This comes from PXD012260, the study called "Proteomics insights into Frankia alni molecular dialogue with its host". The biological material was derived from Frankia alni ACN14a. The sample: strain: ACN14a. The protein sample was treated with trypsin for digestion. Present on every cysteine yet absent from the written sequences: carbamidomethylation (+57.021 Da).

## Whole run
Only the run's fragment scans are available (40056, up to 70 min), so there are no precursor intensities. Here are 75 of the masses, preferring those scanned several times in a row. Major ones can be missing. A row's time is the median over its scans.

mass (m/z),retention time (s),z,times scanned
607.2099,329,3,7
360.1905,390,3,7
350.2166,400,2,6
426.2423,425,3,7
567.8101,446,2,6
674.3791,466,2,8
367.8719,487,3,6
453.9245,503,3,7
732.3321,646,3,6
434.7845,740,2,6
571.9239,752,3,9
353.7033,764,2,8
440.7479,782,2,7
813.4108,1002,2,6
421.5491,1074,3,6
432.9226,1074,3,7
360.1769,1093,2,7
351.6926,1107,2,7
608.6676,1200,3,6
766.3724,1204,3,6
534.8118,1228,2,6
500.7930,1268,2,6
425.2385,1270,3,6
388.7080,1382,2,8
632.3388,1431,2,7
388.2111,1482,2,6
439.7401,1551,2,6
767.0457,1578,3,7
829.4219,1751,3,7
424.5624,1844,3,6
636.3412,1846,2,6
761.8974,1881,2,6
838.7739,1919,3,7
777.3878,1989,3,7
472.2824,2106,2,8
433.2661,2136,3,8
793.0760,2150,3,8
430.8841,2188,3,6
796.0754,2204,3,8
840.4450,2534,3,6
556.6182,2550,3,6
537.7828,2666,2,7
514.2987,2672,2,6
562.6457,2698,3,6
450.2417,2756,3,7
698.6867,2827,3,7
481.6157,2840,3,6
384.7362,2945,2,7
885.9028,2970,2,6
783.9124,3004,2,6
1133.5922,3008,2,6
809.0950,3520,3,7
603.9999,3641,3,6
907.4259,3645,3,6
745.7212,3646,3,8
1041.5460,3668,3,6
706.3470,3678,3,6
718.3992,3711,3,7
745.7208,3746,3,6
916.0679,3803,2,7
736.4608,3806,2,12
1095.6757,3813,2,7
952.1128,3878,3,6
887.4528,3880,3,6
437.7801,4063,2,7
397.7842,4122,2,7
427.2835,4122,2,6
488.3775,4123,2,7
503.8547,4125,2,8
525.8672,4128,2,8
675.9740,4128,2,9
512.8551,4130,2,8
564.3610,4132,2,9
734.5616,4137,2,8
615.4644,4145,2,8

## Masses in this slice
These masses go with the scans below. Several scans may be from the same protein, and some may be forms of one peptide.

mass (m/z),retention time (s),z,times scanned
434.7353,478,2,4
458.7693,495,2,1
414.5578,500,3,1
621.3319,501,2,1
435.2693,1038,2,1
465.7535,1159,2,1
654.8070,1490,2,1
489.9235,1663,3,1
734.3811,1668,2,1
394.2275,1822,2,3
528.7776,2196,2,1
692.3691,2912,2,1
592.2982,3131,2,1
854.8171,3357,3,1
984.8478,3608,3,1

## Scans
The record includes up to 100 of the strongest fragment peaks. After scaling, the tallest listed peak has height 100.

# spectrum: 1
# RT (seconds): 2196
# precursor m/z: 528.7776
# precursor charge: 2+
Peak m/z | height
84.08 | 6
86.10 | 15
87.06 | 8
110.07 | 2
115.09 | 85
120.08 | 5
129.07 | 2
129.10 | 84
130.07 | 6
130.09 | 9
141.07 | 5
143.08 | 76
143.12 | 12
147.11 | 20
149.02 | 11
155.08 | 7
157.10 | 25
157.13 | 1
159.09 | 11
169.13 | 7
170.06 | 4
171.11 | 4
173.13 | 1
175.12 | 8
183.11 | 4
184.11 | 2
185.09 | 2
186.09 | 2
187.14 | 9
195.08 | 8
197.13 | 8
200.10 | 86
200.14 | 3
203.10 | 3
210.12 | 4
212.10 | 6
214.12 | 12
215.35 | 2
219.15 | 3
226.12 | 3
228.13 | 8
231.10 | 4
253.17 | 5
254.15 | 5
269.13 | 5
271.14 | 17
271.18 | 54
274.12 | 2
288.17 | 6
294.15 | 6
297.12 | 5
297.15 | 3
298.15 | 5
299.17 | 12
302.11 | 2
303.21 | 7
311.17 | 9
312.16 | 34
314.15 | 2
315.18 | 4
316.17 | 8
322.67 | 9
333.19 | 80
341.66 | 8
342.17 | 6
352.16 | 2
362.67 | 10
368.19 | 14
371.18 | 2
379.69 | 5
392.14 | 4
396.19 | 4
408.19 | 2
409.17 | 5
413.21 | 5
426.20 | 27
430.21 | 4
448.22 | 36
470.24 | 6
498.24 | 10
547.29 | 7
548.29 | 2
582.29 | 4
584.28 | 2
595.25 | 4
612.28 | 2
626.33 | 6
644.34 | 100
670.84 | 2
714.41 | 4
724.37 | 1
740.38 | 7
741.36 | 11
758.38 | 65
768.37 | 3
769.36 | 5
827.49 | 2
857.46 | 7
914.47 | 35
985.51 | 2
Likeliest peptide: AAGVNPVDWK (confidence 99%)
Source protein: Oxidoreductase (FRAAL3434, Q0RK80)
Annotated peaks: imm. K-NH3 at 84.08 | imm. N at 87.06 | a2 at 115.09 | int(AG) at 129.07 | y1-H2O at 129.10 | y1-NH3 at 130.09 | b2 at 143.08 | y1 at 147.11 | int(GV) at 157.10 | imm. W at 159.09 | int(PV-CO) at 169.13 | int(NP-CO) at 184.11 | int(PV) at 197.13 | b3 at 200.10 | int(NP) at 212.10 | int(VN) at 214.12 | int(AGV) at 228.13 | int(GVN) at 271.14 | a4 at 271.18 | int(DW-CO) at 274.12 | b4 at 299.17 | int(DW) at 302.11 | int(VNP) at 311.17 | int(PVD) at 312.16 | y2-H2O at 315.18 | y2-NH3 at 316.17 | y5 2+ at 322.67 | y2 at 333.19 | int(GVNP) at 368.19 | y6-NH3 2+ at 371.18 | y6 2+ at 379.69 | b5-NH3 at 396.19 | b5 at 413.21 | int(NPVD) at 426.20 | y3-H2O at 430.21 | y3 at 448.22 | int(PVDW) at 498.24 | y4 at 547.29 | y5-H2O at 626.33 | y5 at 644.34 | b8 at 724.37 | y6-H2O at 740.38 | y6-NH3 at 741.36 | y6 at 758.38 | y7 at 857.46 | y8 at 914.47 | y9 at 985.51

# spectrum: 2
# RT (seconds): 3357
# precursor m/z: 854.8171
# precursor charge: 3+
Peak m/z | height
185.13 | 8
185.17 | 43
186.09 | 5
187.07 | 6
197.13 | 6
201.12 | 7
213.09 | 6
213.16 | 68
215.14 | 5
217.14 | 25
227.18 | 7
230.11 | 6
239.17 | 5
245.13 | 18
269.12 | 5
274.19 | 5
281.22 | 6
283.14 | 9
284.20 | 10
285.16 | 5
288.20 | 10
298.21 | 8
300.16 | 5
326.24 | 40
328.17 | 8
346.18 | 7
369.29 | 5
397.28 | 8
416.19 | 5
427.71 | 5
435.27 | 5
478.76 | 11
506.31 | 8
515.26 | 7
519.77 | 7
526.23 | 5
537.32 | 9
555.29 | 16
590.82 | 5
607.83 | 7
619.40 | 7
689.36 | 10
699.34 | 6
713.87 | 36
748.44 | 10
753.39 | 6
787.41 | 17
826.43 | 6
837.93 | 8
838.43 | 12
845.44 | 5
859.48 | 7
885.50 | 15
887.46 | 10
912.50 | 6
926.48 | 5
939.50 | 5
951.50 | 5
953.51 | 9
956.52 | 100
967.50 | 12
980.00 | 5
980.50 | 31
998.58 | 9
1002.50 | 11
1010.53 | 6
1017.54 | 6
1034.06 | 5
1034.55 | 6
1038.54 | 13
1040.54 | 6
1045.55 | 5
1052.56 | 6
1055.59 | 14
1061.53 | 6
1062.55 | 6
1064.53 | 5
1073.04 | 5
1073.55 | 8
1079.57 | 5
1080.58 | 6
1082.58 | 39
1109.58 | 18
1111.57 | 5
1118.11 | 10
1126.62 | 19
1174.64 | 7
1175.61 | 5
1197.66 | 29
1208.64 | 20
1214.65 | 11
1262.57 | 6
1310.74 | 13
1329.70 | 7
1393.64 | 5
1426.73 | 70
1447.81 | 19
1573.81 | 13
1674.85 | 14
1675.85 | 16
Likeliest peptide: VLLAPGQFSSIHLAAVPGLGQSELR via the M+2 peak (confidence 99%)
Source protein: ABC transport system integral membrane protein (FRAAL2863, Q0RLU7)
Annotated peaks: int(LA) at 185.13 | a2 at 185.17 | int(GQ) at 186.09 | int(VP) at 197.13 | int(SI) at 201.12 | b2 at 213.16 | int(LL) at 227.18 | int(PGQ) at 283.14 | y2 at 288.20 | int(LLA) at 298.21 | b3 at 326.24 | a4 at 369.29 | b4 at 397.28 | int(IHLA) at 435.27 | y9 2+ at 478.76 | y11-NH3 2+ at 555.29 | y12-NH3 2+ at 590.82 | y6 at 689.36 | y8 at 859.48 | y9-NH3 at 939.50 | y9 at 956.52 | y20 2+ at 1034.06 | y10-NH3 at 1038.54 | y10 at 1055.59 | y21 2+ at 1082.58 | y11-NH3 at 1109.58 | y22 2+ at 1118.11 | y11 at 1126.62 | y23 2+ at 1174.64 | y12 at 1197.66 | y13 at 1310.74 | y14 at 1447.81

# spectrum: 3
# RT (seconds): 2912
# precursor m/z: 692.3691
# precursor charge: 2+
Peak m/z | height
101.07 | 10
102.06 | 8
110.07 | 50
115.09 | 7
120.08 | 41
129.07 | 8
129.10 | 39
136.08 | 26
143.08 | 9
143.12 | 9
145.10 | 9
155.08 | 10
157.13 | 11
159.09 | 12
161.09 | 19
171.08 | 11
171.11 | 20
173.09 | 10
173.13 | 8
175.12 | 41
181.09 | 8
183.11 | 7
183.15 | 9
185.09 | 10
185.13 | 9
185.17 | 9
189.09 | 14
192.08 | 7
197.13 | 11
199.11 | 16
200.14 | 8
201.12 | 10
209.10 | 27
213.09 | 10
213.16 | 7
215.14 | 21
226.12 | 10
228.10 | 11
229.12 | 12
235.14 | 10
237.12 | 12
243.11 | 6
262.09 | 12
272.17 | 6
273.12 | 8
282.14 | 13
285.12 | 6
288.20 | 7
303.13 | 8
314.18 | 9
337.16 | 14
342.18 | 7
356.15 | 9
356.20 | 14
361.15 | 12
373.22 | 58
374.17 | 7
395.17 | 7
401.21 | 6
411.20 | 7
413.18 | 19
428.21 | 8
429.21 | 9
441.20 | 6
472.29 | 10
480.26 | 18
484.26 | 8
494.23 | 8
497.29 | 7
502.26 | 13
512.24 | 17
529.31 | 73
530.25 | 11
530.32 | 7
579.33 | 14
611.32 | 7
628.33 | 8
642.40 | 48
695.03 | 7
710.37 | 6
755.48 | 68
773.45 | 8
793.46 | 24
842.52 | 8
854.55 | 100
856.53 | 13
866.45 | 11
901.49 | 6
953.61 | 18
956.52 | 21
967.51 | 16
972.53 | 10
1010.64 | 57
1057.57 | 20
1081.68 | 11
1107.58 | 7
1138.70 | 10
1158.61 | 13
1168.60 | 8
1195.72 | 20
Likeliest peptide: GAPTTYTLVGTFR (confidence 99%)
Source protein: ABC transport system integral membrane protein (FRAAL2863, Q0RLU7)
Annotated peaks: a2 at 101.07 | imm. F at 120.08 | b2 at 129.07 | imm. Y at 136.08 | y1 at 175.12 | b3 at 226.12 | b5 at 428.21 | y4 at 480.26 | y5 at 579.33 | y7 at 793.46 | y8 at 956.52 | y9 at 1057.57 | y10 at 1158.61

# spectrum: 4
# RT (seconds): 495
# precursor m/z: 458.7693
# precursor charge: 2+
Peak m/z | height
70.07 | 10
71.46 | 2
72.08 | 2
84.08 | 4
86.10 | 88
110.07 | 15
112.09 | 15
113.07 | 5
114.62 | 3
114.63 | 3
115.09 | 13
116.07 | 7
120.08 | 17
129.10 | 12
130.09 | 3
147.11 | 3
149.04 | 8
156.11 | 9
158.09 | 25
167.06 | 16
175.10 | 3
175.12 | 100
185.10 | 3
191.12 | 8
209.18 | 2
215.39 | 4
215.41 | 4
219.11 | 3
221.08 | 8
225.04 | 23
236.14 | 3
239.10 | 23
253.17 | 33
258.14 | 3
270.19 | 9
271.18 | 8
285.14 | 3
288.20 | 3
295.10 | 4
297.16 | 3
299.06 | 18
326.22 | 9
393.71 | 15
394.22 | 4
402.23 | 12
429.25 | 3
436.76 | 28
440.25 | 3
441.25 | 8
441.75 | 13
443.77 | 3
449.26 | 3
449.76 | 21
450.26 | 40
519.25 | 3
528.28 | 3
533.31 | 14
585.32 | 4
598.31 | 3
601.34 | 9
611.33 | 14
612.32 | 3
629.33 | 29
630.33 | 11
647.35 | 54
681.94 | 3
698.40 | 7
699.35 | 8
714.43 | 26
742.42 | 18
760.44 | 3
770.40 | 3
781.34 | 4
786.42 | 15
Likeliest peptide: IRNGSTLR (confidence 99%)
Source protein: Oxidoreductase (FRAAL3434, Q0RK80)
Annotated peaks: imm. L/I at 86.10 | imm. R-NH3 at 112.09 | y1-NH3 at 158.09 | y1 at 175.12 | b2-NH3 at 253.17 | b2 at 270.19 | y2-NH3 at 271.18 | y2 at 288.20 | y7-NH3 2+ at 393.71 | y7 2+ at 402.23 | b4 at 441.25 | precursor-H2O 2+ at 449.76 | precursor-NH3 2+ at 450.26 | b5 at 528.28 | y5 at 533.31 | a6 at 601.34 | b6-H2O at 611.33 | b6 at 629.33 | y6-NH3 at 630.33 | y6 at 647.35 | a7 at 714.43 | b7 at 742.42 | y7-NH3 at 786.42

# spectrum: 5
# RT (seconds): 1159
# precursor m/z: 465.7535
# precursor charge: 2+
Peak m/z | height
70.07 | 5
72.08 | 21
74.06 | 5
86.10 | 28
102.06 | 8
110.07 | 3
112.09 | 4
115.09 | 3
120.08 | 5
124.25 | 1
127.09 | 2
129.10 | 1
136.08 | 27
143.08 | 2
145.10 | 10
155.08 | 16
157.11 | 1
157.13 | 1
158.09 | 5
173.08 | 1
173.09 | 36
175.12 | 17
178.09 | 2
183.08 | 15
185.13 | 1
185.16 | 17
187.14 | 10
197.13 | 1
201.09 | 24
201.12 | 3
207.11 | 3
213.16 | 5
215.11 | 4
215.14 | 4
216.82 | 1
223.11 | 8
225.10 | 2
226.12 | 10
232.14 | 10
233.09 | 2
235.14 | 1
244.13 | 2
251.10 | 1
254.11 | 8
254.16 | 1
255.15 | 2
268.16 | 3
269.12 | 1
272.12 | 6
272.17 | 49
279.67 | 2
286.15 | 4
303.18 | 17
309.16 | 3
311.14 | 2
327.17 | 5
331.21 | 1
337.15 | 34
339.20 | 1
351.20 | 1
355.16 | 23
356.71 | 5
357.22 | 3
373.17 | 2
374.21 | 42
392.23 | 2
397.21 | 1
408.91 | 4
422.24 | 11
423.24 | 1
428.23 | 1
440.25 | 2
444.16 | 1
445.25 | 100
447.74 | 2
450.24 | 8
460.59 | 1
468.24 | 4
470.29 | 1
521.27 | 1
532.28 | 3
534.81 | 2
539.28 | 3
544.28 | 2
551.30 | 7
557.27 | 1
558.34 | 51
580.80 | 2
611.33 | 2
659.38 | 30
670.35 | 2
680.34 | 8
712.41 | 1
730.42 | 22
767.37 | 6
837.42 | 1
Likeliest peptide: EAATLAAAGR (confidence 99%)
Source protein: Oxidoreductase (FRAAL3434, Q0RK80)
Annotated peaks: imm. T at 74.06 | imm. L/I at 86.10 | a1 at 102.06 | imm. R-NH3 at 112.09 | int(AA-CO) at 115.09 | int(AA) at 143.08 | y1-H2O at 157.11 | int(LA-CO) at 157.13 | y1-NH3 at 158.09 | a2 at 173.09 | y1 at 175.12 | b2-H2O at 183.08 | int(LA) at 185.13 | int(TL-CO) at 187.14 | int(TL-H2O) at 197.13 | b2 at 201.09 | y2-NH3 at 215.11 | int(TL) at 215.14 | y2 at 232.14 | a3 at 244.13 | b3-H2O at 254.11 | b3 at 272.12 | y6 2+ at 279.67 | y3-NH3 at 286.15 | y3 at 303.18 | b4-H2O at 355.16 | y8-H2O 2+ at 356.71 | int(AATL) at 357.22 | b4 at 373.17 | y4 at 374.21 | y9-H2O 2+ at 392.23 | y5-NH3 at 428.23 | y5 at 445.25 | b5-H2O at 468.24 | b6-H2O at 539.28 | y6 at 558.34 | y7 at 659.38 | y8-H2O at 712.41 | y8 at 730.42

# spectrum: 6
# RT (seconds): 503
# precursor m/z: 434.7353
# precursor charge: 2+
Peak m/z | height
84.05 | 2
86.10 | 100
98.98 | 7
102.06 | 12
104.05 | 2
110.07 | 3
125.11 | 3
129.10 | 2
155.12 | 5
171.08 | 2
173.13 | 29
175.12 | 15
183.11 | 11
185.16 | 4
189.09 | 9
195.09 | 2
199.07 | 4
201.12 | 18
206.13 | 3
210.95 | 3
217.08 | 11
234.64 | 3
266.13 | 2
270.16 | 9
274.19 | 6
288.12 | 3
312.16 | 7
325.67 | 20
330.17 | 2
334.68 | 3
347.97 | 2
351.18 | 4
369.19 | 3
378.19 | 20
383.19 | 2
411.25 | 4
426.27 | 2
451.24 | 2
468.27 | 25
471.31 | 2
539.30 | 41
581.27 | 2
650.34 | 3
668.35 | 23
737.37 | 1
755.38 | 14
Likeliest peptide: LSEAGHVR (confidence 99%)
Source protein: Oxidoreductase (FRAAL3434, Q0RK80)
Annotated peaks: imm. E-H2O at 84.05 | imm. L/I at 86.10 | imm. E at 102.06 | imm. H at 110.07 | a2 at 173.13 | y1 at 175.12 | b2-H2O at 183.11 | int(SE-CO) at 189.09 | int(GH) at 195.09 | int(SE-H2O) at 199.07 | b2 at 201.12 | int(SE) at 217.08 | y4 2+ at 234.64 | int(AGH) at 266.13 | y5 2+ at 270.16 | y2 at 274.19 | int(SEA) at 288.12 | b3-H2O at 312.16 | y6-H2O 2+ at 325.67 | b3 at 330.17 | y6 2+ at 334.68 | y7-H2O 2+ at 369.19 | y7 2+ at 378.19 | y3 at 411.25 | y4-NH3 at 451.24 | y4 at 468.27 | y5 at 539.30 | y6-H2O at 650.34 | y6 at 668.35 | y7-H2O at 737.37 | y7 at 755.38

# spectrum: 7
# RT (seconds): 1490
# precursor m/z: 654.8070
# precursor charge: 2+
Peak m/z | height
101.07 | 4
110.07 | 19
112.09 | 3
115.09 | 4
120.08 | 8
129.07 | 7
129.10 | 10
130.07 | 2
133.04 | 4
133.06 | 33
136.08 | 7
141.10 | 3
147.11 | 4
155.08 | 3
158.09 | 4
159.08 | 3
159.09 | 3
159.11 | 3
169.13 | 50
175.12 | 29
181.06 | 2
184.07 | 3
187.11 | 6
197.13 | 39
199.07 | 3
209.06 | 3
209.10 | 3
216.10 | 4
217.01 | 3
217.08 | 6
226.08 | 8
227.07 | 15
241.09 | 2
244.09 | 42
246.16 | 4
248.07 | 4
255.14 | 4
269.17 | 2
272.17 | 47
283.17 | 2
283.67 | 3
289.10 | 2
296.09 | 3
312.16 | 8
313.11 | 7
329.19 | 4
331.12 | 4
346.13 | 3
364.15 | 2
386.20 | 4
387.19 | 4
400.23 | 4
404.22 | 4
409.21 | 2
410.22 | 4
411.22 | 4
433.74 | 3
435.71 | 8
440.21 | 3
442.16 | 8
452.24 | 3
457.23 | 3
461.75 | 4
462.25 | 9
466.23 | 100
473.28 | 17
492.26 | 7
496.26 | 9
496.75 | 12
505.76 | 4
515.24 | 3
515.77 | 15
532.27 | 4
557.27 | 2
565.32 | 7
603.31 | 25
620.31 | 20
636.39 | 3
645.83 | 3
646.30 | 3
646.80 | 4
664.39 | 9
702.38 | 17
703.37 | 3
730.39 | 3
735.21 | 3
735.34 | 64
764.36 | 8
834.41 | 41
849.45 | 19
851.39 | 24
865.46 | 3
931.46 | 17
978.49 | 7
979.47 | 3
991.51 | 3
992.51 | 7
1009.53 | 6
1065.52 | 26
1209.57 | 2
Likeliest peptide: DQSEFVAQQEK (confidence 99%)
Source protein: ABC transport system integral membrane protein (FRAAL2863, Q0RLU7)
Annotated peaks: imm. Q at 101.07 | imm. F at 120.08 | y1-H2O at 129.10 | y1 at 147.11 | a2 at 216.10 | b2-H2O at 226.08 | b2-NH3 at 227.07 | b2 at 244.09 | b3-H2O at 313.11 | b3 at 331.12 | int(SEF) at 364.15 | y3-H2O at 386.20 | y3-NH3 at 387.19 | y3 at 404.22 | b4-H2O at 442.16 | y4-NH3 at 515.24 | y4 at 532.27 | y5 at 603.31 | y6 at 702.38 | y7 at 849.45 | y8 at 978.49 | y9 at 1065.52
Likely co-fragmented peptide: RGHTLVSGGGSVSCMGAVAR/3 at m/z 653.66, with y1 at 175.12 | y2 at 246.16 | b4 at 452.24 | y5 at 473.28 | b5 at 565.32 | b6 at 664.39 | y7 at 764.36 | y8 at 851.39 | b9 at 865.46

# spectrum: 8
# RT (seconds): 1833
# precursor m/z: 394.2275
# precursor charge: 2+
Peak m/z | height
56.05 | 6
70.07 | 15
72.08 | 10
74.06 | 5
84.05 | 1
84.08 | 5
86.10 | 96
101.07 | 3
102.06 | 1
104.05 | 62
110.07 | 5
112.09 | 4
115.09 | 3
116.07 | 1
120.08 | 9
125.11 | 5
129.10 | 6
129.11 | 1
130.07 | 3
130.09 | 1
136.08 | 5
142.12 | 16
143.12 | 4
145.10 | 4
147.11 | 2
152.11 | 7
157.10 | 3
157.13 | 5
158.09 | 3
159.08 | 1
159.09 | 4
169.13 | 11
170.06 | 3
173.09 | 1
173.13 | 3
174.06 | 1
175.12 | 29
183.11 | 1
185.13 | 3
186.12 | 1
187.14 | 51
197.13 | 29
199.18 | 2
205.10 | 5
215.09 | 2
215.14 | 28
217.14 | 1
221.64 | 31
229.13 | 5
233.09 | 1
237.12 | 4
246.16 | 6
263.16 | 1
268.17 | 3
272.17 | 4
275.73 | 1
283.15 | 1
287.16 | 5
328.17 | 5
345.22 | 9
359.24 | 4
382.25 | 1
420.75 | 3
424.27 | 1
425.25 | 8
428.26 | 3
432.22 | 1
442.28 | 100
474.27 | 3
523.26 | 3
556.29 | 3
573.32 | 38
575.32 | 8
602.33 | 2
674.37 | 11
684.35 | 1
Likeliest peptide: LTMPVAR (confidence 99%)
Source protein: Oxidoreductase (FRAAL3434, Q0RK80)
Annotated peaks: imm. P at 70.07 | imm. V at 72.08 | imm. T at 74.06 | imm. L/I at 86.10 | imm. M at 104.05 | imm. R-NH3 at 112.09 | imm. R at 129.11 | y1-NH3 at 158.09 | y1 at 175.12 | a2 at 187.14 | b2-H2O at 197.13 | int(TM-CO) at 205.10 | int(TM-H2O) at 215.09 | b2 at 215.14 | y4 2+ at 221.64 | y2-NH3 at 229.13 | int(TM) at 233.09 | y2 at 246.16 | int(PVA) at 268.17 | y5 2+ at 287.16 | b3-H2O at 328.17 | y3 at 345.22 | y4-H2O at 424.27 | y4-NH3 at 425.25 | y4 at 442.28 | y5-NH3 at 556.29 | y5 at 573.32 | y6 at 674.37

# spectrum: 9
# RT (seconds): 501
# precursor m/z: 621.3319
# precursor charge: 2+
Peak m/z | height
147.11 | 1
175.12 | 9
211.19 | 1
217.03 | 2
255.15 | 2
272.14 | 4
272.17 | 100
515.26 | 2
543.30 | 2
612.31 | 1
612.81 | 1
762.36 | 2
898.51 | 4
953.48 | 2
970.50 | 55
Likeliest peptide: AAVVDKDRDPR (confidence 90%)
Source protein: 3-hydroxyisobutyryl-CoA hydrolase (FRAAL2805, Q0RM03)
Annotated peaks: y1 at 175.12 | y2-NH3 at 255.15 | y2 at 272.17 | int(DKDR) at 515.26 | y4 at 543.30 | b9-NH3 at 953.48 | b9 at 970.50

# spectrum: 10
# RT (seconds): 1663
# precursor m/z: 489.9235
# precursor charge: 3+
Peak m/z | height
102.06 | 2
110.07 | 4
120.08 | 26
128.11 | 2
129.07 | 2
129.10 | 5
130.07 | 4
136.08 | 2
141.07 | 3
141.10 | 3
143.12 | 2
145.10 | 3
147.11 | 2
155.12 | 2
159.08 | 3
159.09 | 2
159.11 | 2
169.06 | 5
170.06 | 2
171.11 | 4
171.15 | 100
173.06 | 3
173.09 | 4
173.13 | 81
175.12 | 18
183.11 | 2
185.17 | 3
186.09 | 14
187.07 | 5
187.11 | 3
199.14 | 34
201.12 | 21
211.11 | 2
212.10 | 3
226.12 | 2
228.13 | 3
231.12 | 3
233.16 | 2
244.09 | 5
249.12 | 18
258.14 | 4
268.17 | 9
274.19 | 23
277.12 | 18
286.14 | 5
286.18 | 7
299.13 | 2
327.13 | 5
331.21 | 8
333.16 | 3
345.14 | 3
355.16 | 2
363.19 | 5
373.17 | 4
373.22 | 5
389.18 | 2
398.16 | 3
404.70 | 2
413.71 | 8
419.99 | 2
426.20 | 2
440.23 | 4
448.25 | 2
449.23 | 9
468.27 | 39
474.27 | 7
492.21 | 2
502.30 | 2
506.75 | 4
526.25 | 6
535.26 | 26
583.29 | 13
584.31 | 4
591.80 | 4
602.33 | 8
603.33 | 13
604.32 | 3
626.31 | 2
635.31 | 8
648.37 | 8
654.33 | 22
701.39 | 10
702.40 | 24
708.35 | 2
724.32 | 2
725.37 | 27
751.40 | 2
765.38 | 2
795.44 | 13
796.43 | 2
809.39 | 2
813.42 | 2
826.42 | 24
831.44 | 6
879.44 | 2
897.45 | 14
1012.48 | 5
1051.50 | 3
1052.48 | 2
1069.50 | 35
Likeliest peptide: VVSIGDATAADHGVR (confidence 99%)
Source protein: Oxidoreductase (FRAAL3434, Q0RK80)
Annotated peaks: imm. H at 110.07 | int(IG-CO) at 143.12 | int(AT-CO) at 145.10 | int(DA-CO) at 159.08 | int(VS-CO) at 159.11 | int(IG) at 171.11 | a2 at 171.15 | int(GD) at 173.06 | int(AT) at 173.09 | int(SI-CO) at 173.13 | y1 at 175.12 | int(SI-H2O) at 183.11 | int(DA) at 187.07 | int(VS) at 187.11 | b2 at 199.14 | int(SI) at 201.12 | int(GDA) at 244.09 | int(SIG) at 258.14 | b3-H2O at 268.17 | y2 at 274.19 | int(IGD) at 286.14 | b3 at 286.18 | y3 at 331.21 | int(GDAT) at 345.14 | y7 2+ at 363.19 | int(SIGD) at 373.17 | y8-H2O 2+ at 404.70 | y8 2+ at 413.71 | y9-H2O 2+ at 440.23 | y9 2+ at 449.23 | y4 at 468.27 | y10 2+ at 506.75 | y11-H2O 2+ at 526.25 | y11 2+ at 535.26 | y5 at 583.29 | y12 2+ at 591.80 | y13-H2O 2+ at 626.31 | y13 2+ at 635.31 | y6 at 654.33 | y7 at 725.37 | y8-NH3 at 809.39 | y8 at 826.42 | y9-H2O at 879.44 | y9 at 897.45 | y10 at 1012.48 | y11-H2O at 1051.50 | y11-NH3 at 1052.48 | y11 at 1069.50
Likely co-fragmented peptide: FEVQTPTR/2 at m/z 489.26, with b2 at 277.12 | y3 at 373.22 | y4 at 474.27 | y5 at 602.33 | y6 at 701.39

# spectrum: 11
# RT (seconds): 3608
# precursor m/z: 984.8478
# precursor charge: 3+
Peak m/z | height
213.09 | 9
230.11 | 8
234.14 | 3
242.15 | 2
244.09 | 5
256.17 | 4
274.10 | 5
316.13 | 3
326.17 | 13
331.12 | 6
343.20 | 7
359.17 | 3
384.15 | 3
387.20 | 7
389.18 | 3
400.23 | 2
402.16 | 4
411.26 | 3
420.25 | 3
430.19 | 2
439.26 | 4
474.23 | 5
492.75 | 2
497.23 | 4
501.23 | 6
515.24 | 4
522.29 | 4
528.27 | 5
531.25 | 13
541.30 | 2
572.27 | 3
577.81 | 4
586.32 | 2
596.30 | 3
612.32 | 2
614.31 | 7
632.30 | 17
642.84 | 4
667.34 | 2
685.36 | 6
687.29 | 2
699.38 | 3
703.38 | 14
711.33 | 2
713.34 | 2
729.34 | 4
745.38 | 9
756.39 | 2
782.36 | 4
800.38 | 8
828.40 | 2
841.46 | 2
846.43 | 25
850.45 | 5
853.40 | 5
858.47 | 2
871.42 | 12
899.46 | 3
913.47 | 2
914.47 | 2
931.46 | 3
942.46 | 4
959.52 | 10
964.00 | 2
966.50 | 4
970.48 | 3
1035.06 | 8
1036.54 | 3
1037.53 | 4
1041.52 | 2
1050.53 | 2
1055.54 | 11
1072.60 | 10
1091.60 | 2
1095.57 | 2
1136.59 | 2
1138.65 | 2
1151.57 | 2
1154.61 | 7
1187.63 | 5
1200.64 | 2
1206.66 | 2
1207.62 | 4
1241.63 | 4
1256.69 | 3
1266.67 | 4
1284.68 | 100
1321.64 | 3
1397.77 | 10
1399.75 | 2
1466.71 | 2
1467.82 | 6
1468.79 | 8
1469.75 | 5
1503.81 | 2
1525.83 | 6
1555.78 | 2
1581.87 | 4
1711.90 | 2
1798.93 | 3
Likeliest peptide: ALASDGVDAALAVSGEGALPDLITLTGSPDR (confidence 99%)
Source protein: Oxidoreductase (FRAAL3434, Q0RK80)
Annotated peaks: int(PD) at 213.09 | int(GAL) at 242.15 | int(GEG) at 244.09 | b3 at 256.17 | int(ASD) at 274.10 | int(LPD) at 326.17 | int(ASDG) at 331.12 | b4 at 343.20 | y3 at 387.20 | int(LPDL) at 439.26 | y4 at 474.23 | b6-H2O at 497.23 | b6 at 515.24 | y5 at 531.25 | b7-H2O at 596.30 | b7 at 614.31 | y6 at 632.30 | y12 2+ at 642.84 | y13 2+ at 699.38 | b8-H2O at 711.33 | b8 at 729.34 | y7 at 745.38 | b9-H2O at 782.36 | b9 at 800.38 | y8 at 846.43 | b10-H2O at 853.40 | b10 at 871.42 | y9 at 959.52 | b11-H2O at 966.50 | b12-H2O at 1037.53 | b12 at 1055.54 | y10 at 1072.60 | b13-H2O at 1136.59 | b13 at 1154.61 | y11 at 1187.63 | b14 at 1241.63 | y12-H2O at 1266.67 | y12 at 1284.68 | y13 at 1397.77 | b17-H2O at 1466.71 | y15 at 1525.83 | y17 at 1711.90 | y18 at 1798.93

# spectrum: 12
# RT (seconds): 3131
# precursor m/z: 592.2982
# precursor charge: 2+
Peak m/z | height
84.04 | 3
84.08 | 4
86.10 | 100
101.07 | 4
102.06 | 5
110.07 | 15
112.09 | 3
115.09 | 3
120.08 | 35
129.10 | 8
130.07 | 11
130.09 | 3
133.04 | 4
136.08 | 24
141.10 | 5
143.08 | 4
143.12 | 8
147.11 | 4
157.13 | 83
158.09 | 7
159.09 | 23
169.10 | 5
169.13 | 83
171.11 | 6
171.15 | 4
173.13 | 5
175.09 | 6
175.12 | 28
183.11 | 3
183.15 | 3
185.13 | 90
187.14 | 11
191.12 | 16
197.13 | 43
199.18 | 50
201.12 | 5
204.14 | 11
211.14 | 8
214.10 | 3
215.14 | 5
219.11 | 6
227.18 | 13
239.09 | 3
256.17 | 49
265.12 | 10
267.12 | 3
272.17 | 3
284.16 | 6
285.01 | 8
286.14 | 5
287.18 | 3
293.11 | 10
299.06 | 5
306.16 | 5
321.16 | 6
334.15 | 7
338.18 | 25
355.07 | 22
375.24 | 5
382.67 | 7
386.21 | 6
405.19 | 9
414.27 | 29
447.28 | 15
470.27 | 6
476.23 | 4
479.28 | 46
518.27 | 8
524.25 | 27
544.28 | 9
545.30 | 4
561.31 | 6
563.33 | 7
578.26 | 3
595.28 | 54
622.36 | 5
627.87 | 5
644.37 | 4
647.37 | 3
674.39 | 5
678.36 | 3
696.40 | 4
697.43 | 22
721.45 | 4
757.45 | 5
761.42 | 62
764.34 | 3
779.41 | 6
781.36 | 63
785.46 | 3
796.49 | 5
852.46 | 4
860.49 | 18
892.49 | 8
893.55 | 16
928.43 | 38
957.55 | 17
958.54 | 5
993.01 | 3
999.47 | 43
Likeliest peptide: ALAFWAGEYR (confidence 99%)
Source protein: 3-hydroxyisobutyryl-CoA hydrolase (FRAAL2805, Q0RM03)
Annotated peaks: imm. E-H2O at 84.04 | imm. L/I at 86.10 | imm. E at 102.06 | imm. R-NH3 at 112.09 | imm. F at 120.08 | imm. Y at 136.08 | a2 at 157.13 | y1-NH3 at 158.09 | imm. W at 159.09 | y1 at 175.12 | b2 at 185.13 | int(AF-CO) at 191.12 | int(AF) at 219.11 | b3 at 256.17 | int(EY-CO) at 265.12 | int(EY) at 293.11 | int(FW-CO) at 306.16 | y2-NH3 at 321.16 | int(FW) at 334.15 | y2 at 338.18 | y6-NH3 2+ at 382.67 | int(AFW) at 405.19 | int(AFWA) at 476.23 | y4 at 524.25 | y5-NH3 at 578.26 | y5 at 595.28 | y6-NH3 at 764.34 | y6 at 781.36 | y7 at 928.43 | y8 at 999.47
Likely co-fragmented peptide: LIPVSLM[Oxidation]PLGK/2 at m/z 592.36, with y1 at 147.11 | y2 at 204.14 | b2 at 227.18 | y4 at 414.27 | y5 at 561.31 | y6 at 674.39 | y7 at 761.42 | y8 at 860.49 | y9 at 957.55

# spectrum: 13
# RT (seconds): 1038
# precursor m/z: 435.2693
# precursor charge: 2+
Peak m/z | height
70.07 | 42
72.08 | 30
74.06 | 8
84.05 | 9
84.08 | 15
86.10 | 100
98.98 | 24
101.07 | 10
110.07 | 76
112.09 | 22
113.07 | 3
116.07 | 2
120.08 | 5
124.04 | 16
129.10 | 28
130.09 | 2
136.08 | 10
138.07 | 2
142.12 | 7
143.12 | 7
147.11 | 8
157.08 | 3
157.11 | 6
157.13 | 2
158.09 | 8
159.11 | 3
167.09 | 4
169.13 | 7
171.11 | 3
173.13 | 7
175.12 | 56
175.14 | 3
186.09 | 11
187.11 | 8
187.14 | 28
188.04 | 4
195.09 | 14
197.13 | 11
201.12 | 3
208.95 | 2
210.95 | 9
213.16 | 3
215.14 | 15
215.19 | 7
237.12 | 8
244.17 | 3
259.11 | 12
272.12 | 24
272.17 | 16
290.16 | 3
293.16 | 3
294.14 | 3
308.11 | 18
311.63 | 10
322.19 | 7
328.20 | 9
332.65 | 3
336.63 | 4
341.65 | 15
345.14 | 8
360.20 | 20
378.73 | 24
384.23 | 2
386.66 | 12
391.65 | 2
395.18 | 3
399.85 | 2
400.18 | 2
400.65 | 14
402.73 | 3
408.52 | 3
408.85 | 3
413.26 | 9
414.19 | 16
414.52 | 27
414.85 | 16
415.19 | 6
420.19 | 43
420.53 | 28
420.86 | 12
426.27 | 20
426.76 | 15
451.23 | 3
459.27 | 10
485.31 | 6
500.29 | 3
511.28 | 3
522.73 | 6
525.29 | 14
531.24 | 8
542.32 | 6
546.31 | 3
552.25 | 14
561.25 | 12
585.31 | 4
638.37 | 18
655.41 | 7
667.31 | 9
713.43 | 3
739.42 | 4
Likeliest peptide: LTLNRPR (confidence 70%) / anything else (confidence 30%)
Source protein: 3-hydroxyisobutyryl-CoA hydrolase (FRAAL2805, Q0RM03), if the peptide is right
Annotated peaks: imm. P at 70.07 | imm. T at 74.06 | imm. L/I at 86.10 | imm. R-NH3 at 112.09 | y1-H2O at 157.11 | y1-NH3 at 158.09 | y1 at 175.12 | a2 at 187.14 | b2-H2O at 197.13 | b2 at 215.14 | y2 at 272.17 | y5 2+ at 328.20 | y6 2+ at 378.73 | precursor-H2O 2+ at 426.27 | y4-NH3 at 525.29 | y4 at 542.32 | y5-NH3 at 638.37 | y5 at 655.41 | y6-NH3 at 739.42

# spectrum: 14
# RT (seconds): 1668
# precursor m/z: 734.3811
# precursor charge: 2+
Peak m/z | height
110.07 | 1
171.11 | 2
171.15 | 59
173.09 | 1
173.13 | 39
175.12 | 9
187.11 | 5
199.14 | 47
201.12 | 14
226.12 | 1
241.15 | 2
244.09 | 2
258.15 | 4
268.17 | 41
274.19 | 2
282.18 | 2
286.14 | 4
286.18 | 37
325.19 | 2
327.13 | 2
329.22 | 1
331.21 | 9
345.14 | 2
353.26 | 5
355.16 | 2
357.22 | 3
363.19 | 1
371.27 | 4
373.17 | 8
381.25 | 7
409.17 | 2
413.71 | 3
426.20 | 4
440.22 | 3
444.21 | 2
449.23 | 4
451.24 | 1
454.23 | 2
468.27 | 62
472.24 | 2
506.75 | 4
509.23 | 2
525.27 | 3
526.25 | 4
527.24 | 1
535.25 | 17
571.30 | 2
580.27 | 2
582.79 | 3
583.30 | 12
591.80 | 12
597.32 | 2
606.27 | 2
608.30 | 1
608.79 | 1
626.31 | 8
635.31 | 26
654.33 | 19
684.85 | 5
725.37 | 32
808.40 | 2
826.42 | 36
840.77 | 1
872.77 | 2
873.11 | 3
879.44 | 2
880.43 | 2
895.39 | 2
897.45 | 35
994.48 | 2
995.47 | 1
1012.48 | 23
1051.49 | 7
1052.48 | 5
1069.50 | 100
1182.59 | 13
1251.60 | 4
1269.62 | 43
Same neutral mass as scan 10, at another charge and at about the same time. Recurring here: scan 10's y9, y9 2+, y10, y10 2+, y11, y11 2+, y12 2+ and y13 2+.
Likeliest peptide: VVSIGDATAADHGVR (confidence 99%)
Source protein: Oxidoreductase (FRAAL3434, Q0RK80)
Annotated peaks: imm. H at 110.07 | int(IG) at 171.11 | a2 at 171.15 | int(AT) at 173.09 | int(SI-CO) at 173.13 | y1 at 175.12 | int(VS) at 187.11 | b2 at 199.14 | int(SI) at 201.12 | int(GDA) at 244.09 | int(SIG) at 258.15 | b3-H2O at 268.17 | y2 at 274.19 | int(IGD) at 286.14 | b3 at 286.18 | y3 at 331.21 | int(GDAT) at 345.14 | y7 2+ at 363.19 | int(SIGD) at 373.17 | b4-H2O at 381.25 | y8 2+ at 413.71 | y9 2+ at 449.23 | y4-NH3 at 451.24 | y4 at 468.27 | y10 2+ at 506.75 | y11-H2O 2+ at 526.25 | y11 2+ at 535.25 | b6 at 571.30 | y12-H2O 2+ at 582.79 | y5 at 583.30 | y12 2+ at 591.80 | y13-H2O 2+ at 626.31 | y13 2+ at 635.31 | y6 at 654.33 | y14 2+ at 684.85 | y7 at 725.37 | y8-H2O at 808.40 | y8 at 826.42 | y9-H2O at 879.44 | y9-NH3 at 880.43 | y9 at 897.45 | y10-H2O at 994.48 | y10 at 1012.48 | y11-H2O at 1051.49 | y11-NH3 at 1052.48 | y11 at 1069.50 | y12 at 1182.59 | y13-H2O at 1251.60 | y13 at 1269.62

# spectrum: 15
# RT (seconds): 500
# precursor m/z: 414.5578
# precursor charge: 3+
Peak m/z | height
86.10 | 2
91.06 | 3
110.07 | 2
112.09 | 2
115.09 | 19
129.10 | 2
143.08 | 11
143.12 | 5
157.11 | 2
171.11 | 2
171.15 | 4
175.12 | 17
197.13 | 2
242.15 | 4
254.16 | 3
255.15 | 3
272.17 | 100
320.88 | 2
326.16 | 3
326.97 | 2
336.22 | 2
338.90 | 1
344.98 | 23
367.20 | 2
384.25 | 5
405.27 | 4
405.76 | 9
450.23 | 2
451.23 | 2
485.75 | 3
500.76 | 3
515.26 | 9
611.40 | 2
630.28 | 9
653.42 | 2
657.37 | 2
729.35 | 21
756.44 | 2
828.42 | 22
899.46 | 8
Likeliest peptide: AAVVDKDRDPR (confidence 99%)
Source protein: 3-hydroxyisobutyryl-CoA hydrolase (FRAAL2805, Q0RM03)
Annotated peaks: imm. R-NH3 at 112.09 | a2 at 115.09 | b2 at 143.08 | int(AV-CO) at 143.12 | y1-H2O at 157.11 | int(AV) at 171.11 | y1 at 175.12 | b3 at 242.15 | y2-H2O at 254.16 | y2-NH3 at 255.15 | y2 at 272.17 | y9 3+ at 367.20 | y7 2+ at 451.23 | b9 2+ at 485.75 | y8 2+ at 500.76 | int(DKDR) at 515.26

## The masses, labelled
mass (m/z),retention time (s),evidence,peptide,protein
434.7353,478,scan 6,LSEAGHVR,Oxidoreductase (Q0RK80)
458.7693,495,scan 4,IRNGSTLR,Oxidoreductase (Q0RK80)
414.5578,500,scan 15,AAVVDKDRDPR,3-hydroxyisobutyryl-CoA hydrolase (Q0RM03)
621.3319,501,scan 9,AAVVDKDRDPR,3-hydroxyisobutyryl-CoA hydrolase (Q0RM03)
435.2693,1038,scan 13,LTLNRPR (uncertain),"3-hydroxyisobutyryl-CoA hydrolase (Q0RM03), if the peptide is right"
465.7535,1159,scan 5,EAATLAAAGR,Oxidoreductase (Q0RK80)
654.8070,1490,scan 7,DQSEFVAQQEK,ABC transport system integral membrane protein (Q0RLU7)
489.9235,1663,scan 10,VVSIGDATAADHGVR,Oxidoreductase (Q0RK80)
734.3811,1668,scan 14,VVSIGDATAADHGVR,Oxidoreductase (Q0RK80)
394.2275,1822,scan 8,LTMPVAR,Oxidoreductase (Q0RK80)
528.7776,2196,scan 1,AAGVNPVDWK,Oxidoreductase (Q0RK80)
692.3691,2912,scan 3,GAPTTYTLVGTFR,ABC transport system integral membrane protein (Q0RLU7)
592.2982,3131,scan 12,ALAFWAGEYR,3-hydroxyisobutyryl-CoA hydrolase (Q0RM03)
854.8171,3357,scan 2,VLLAPGQFSSIHLAAVPGLGQSELR via the M+2 peak,ABC transport system integral membrane protein (Q0RLU7)
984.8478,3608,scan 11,ALASDGVDAALAVSGEGALPDLITLTGSPDR,Oxidoreductase (Q0RK80)

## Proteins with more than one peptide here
- Scans 1, 4, 5, 6, 8, 10, 11 and 14: 7 peptides of Oxidoreductase (FRAAL3434, Q0RK80). These scans cover residues 33-50, 216-261, 276-292 and 305-312 of its 320 residues.
- Scans 2, 3 and 7: 3 peptides of ABC transport system integral membrane protein (FRAAL2863, Q0RLU7). These scans cover residues 170-182, 205-229 and 698-708 of its 843 residues.
- Scans 9, 12 and 15: 2 peptides of 3-hydroxyisobutyryl-CoA hydrolase (FRAAL2805, Q0RM03). These scans cover residues 135-144 and 363-373 of its 422 residues. Scan 13 may belong here too.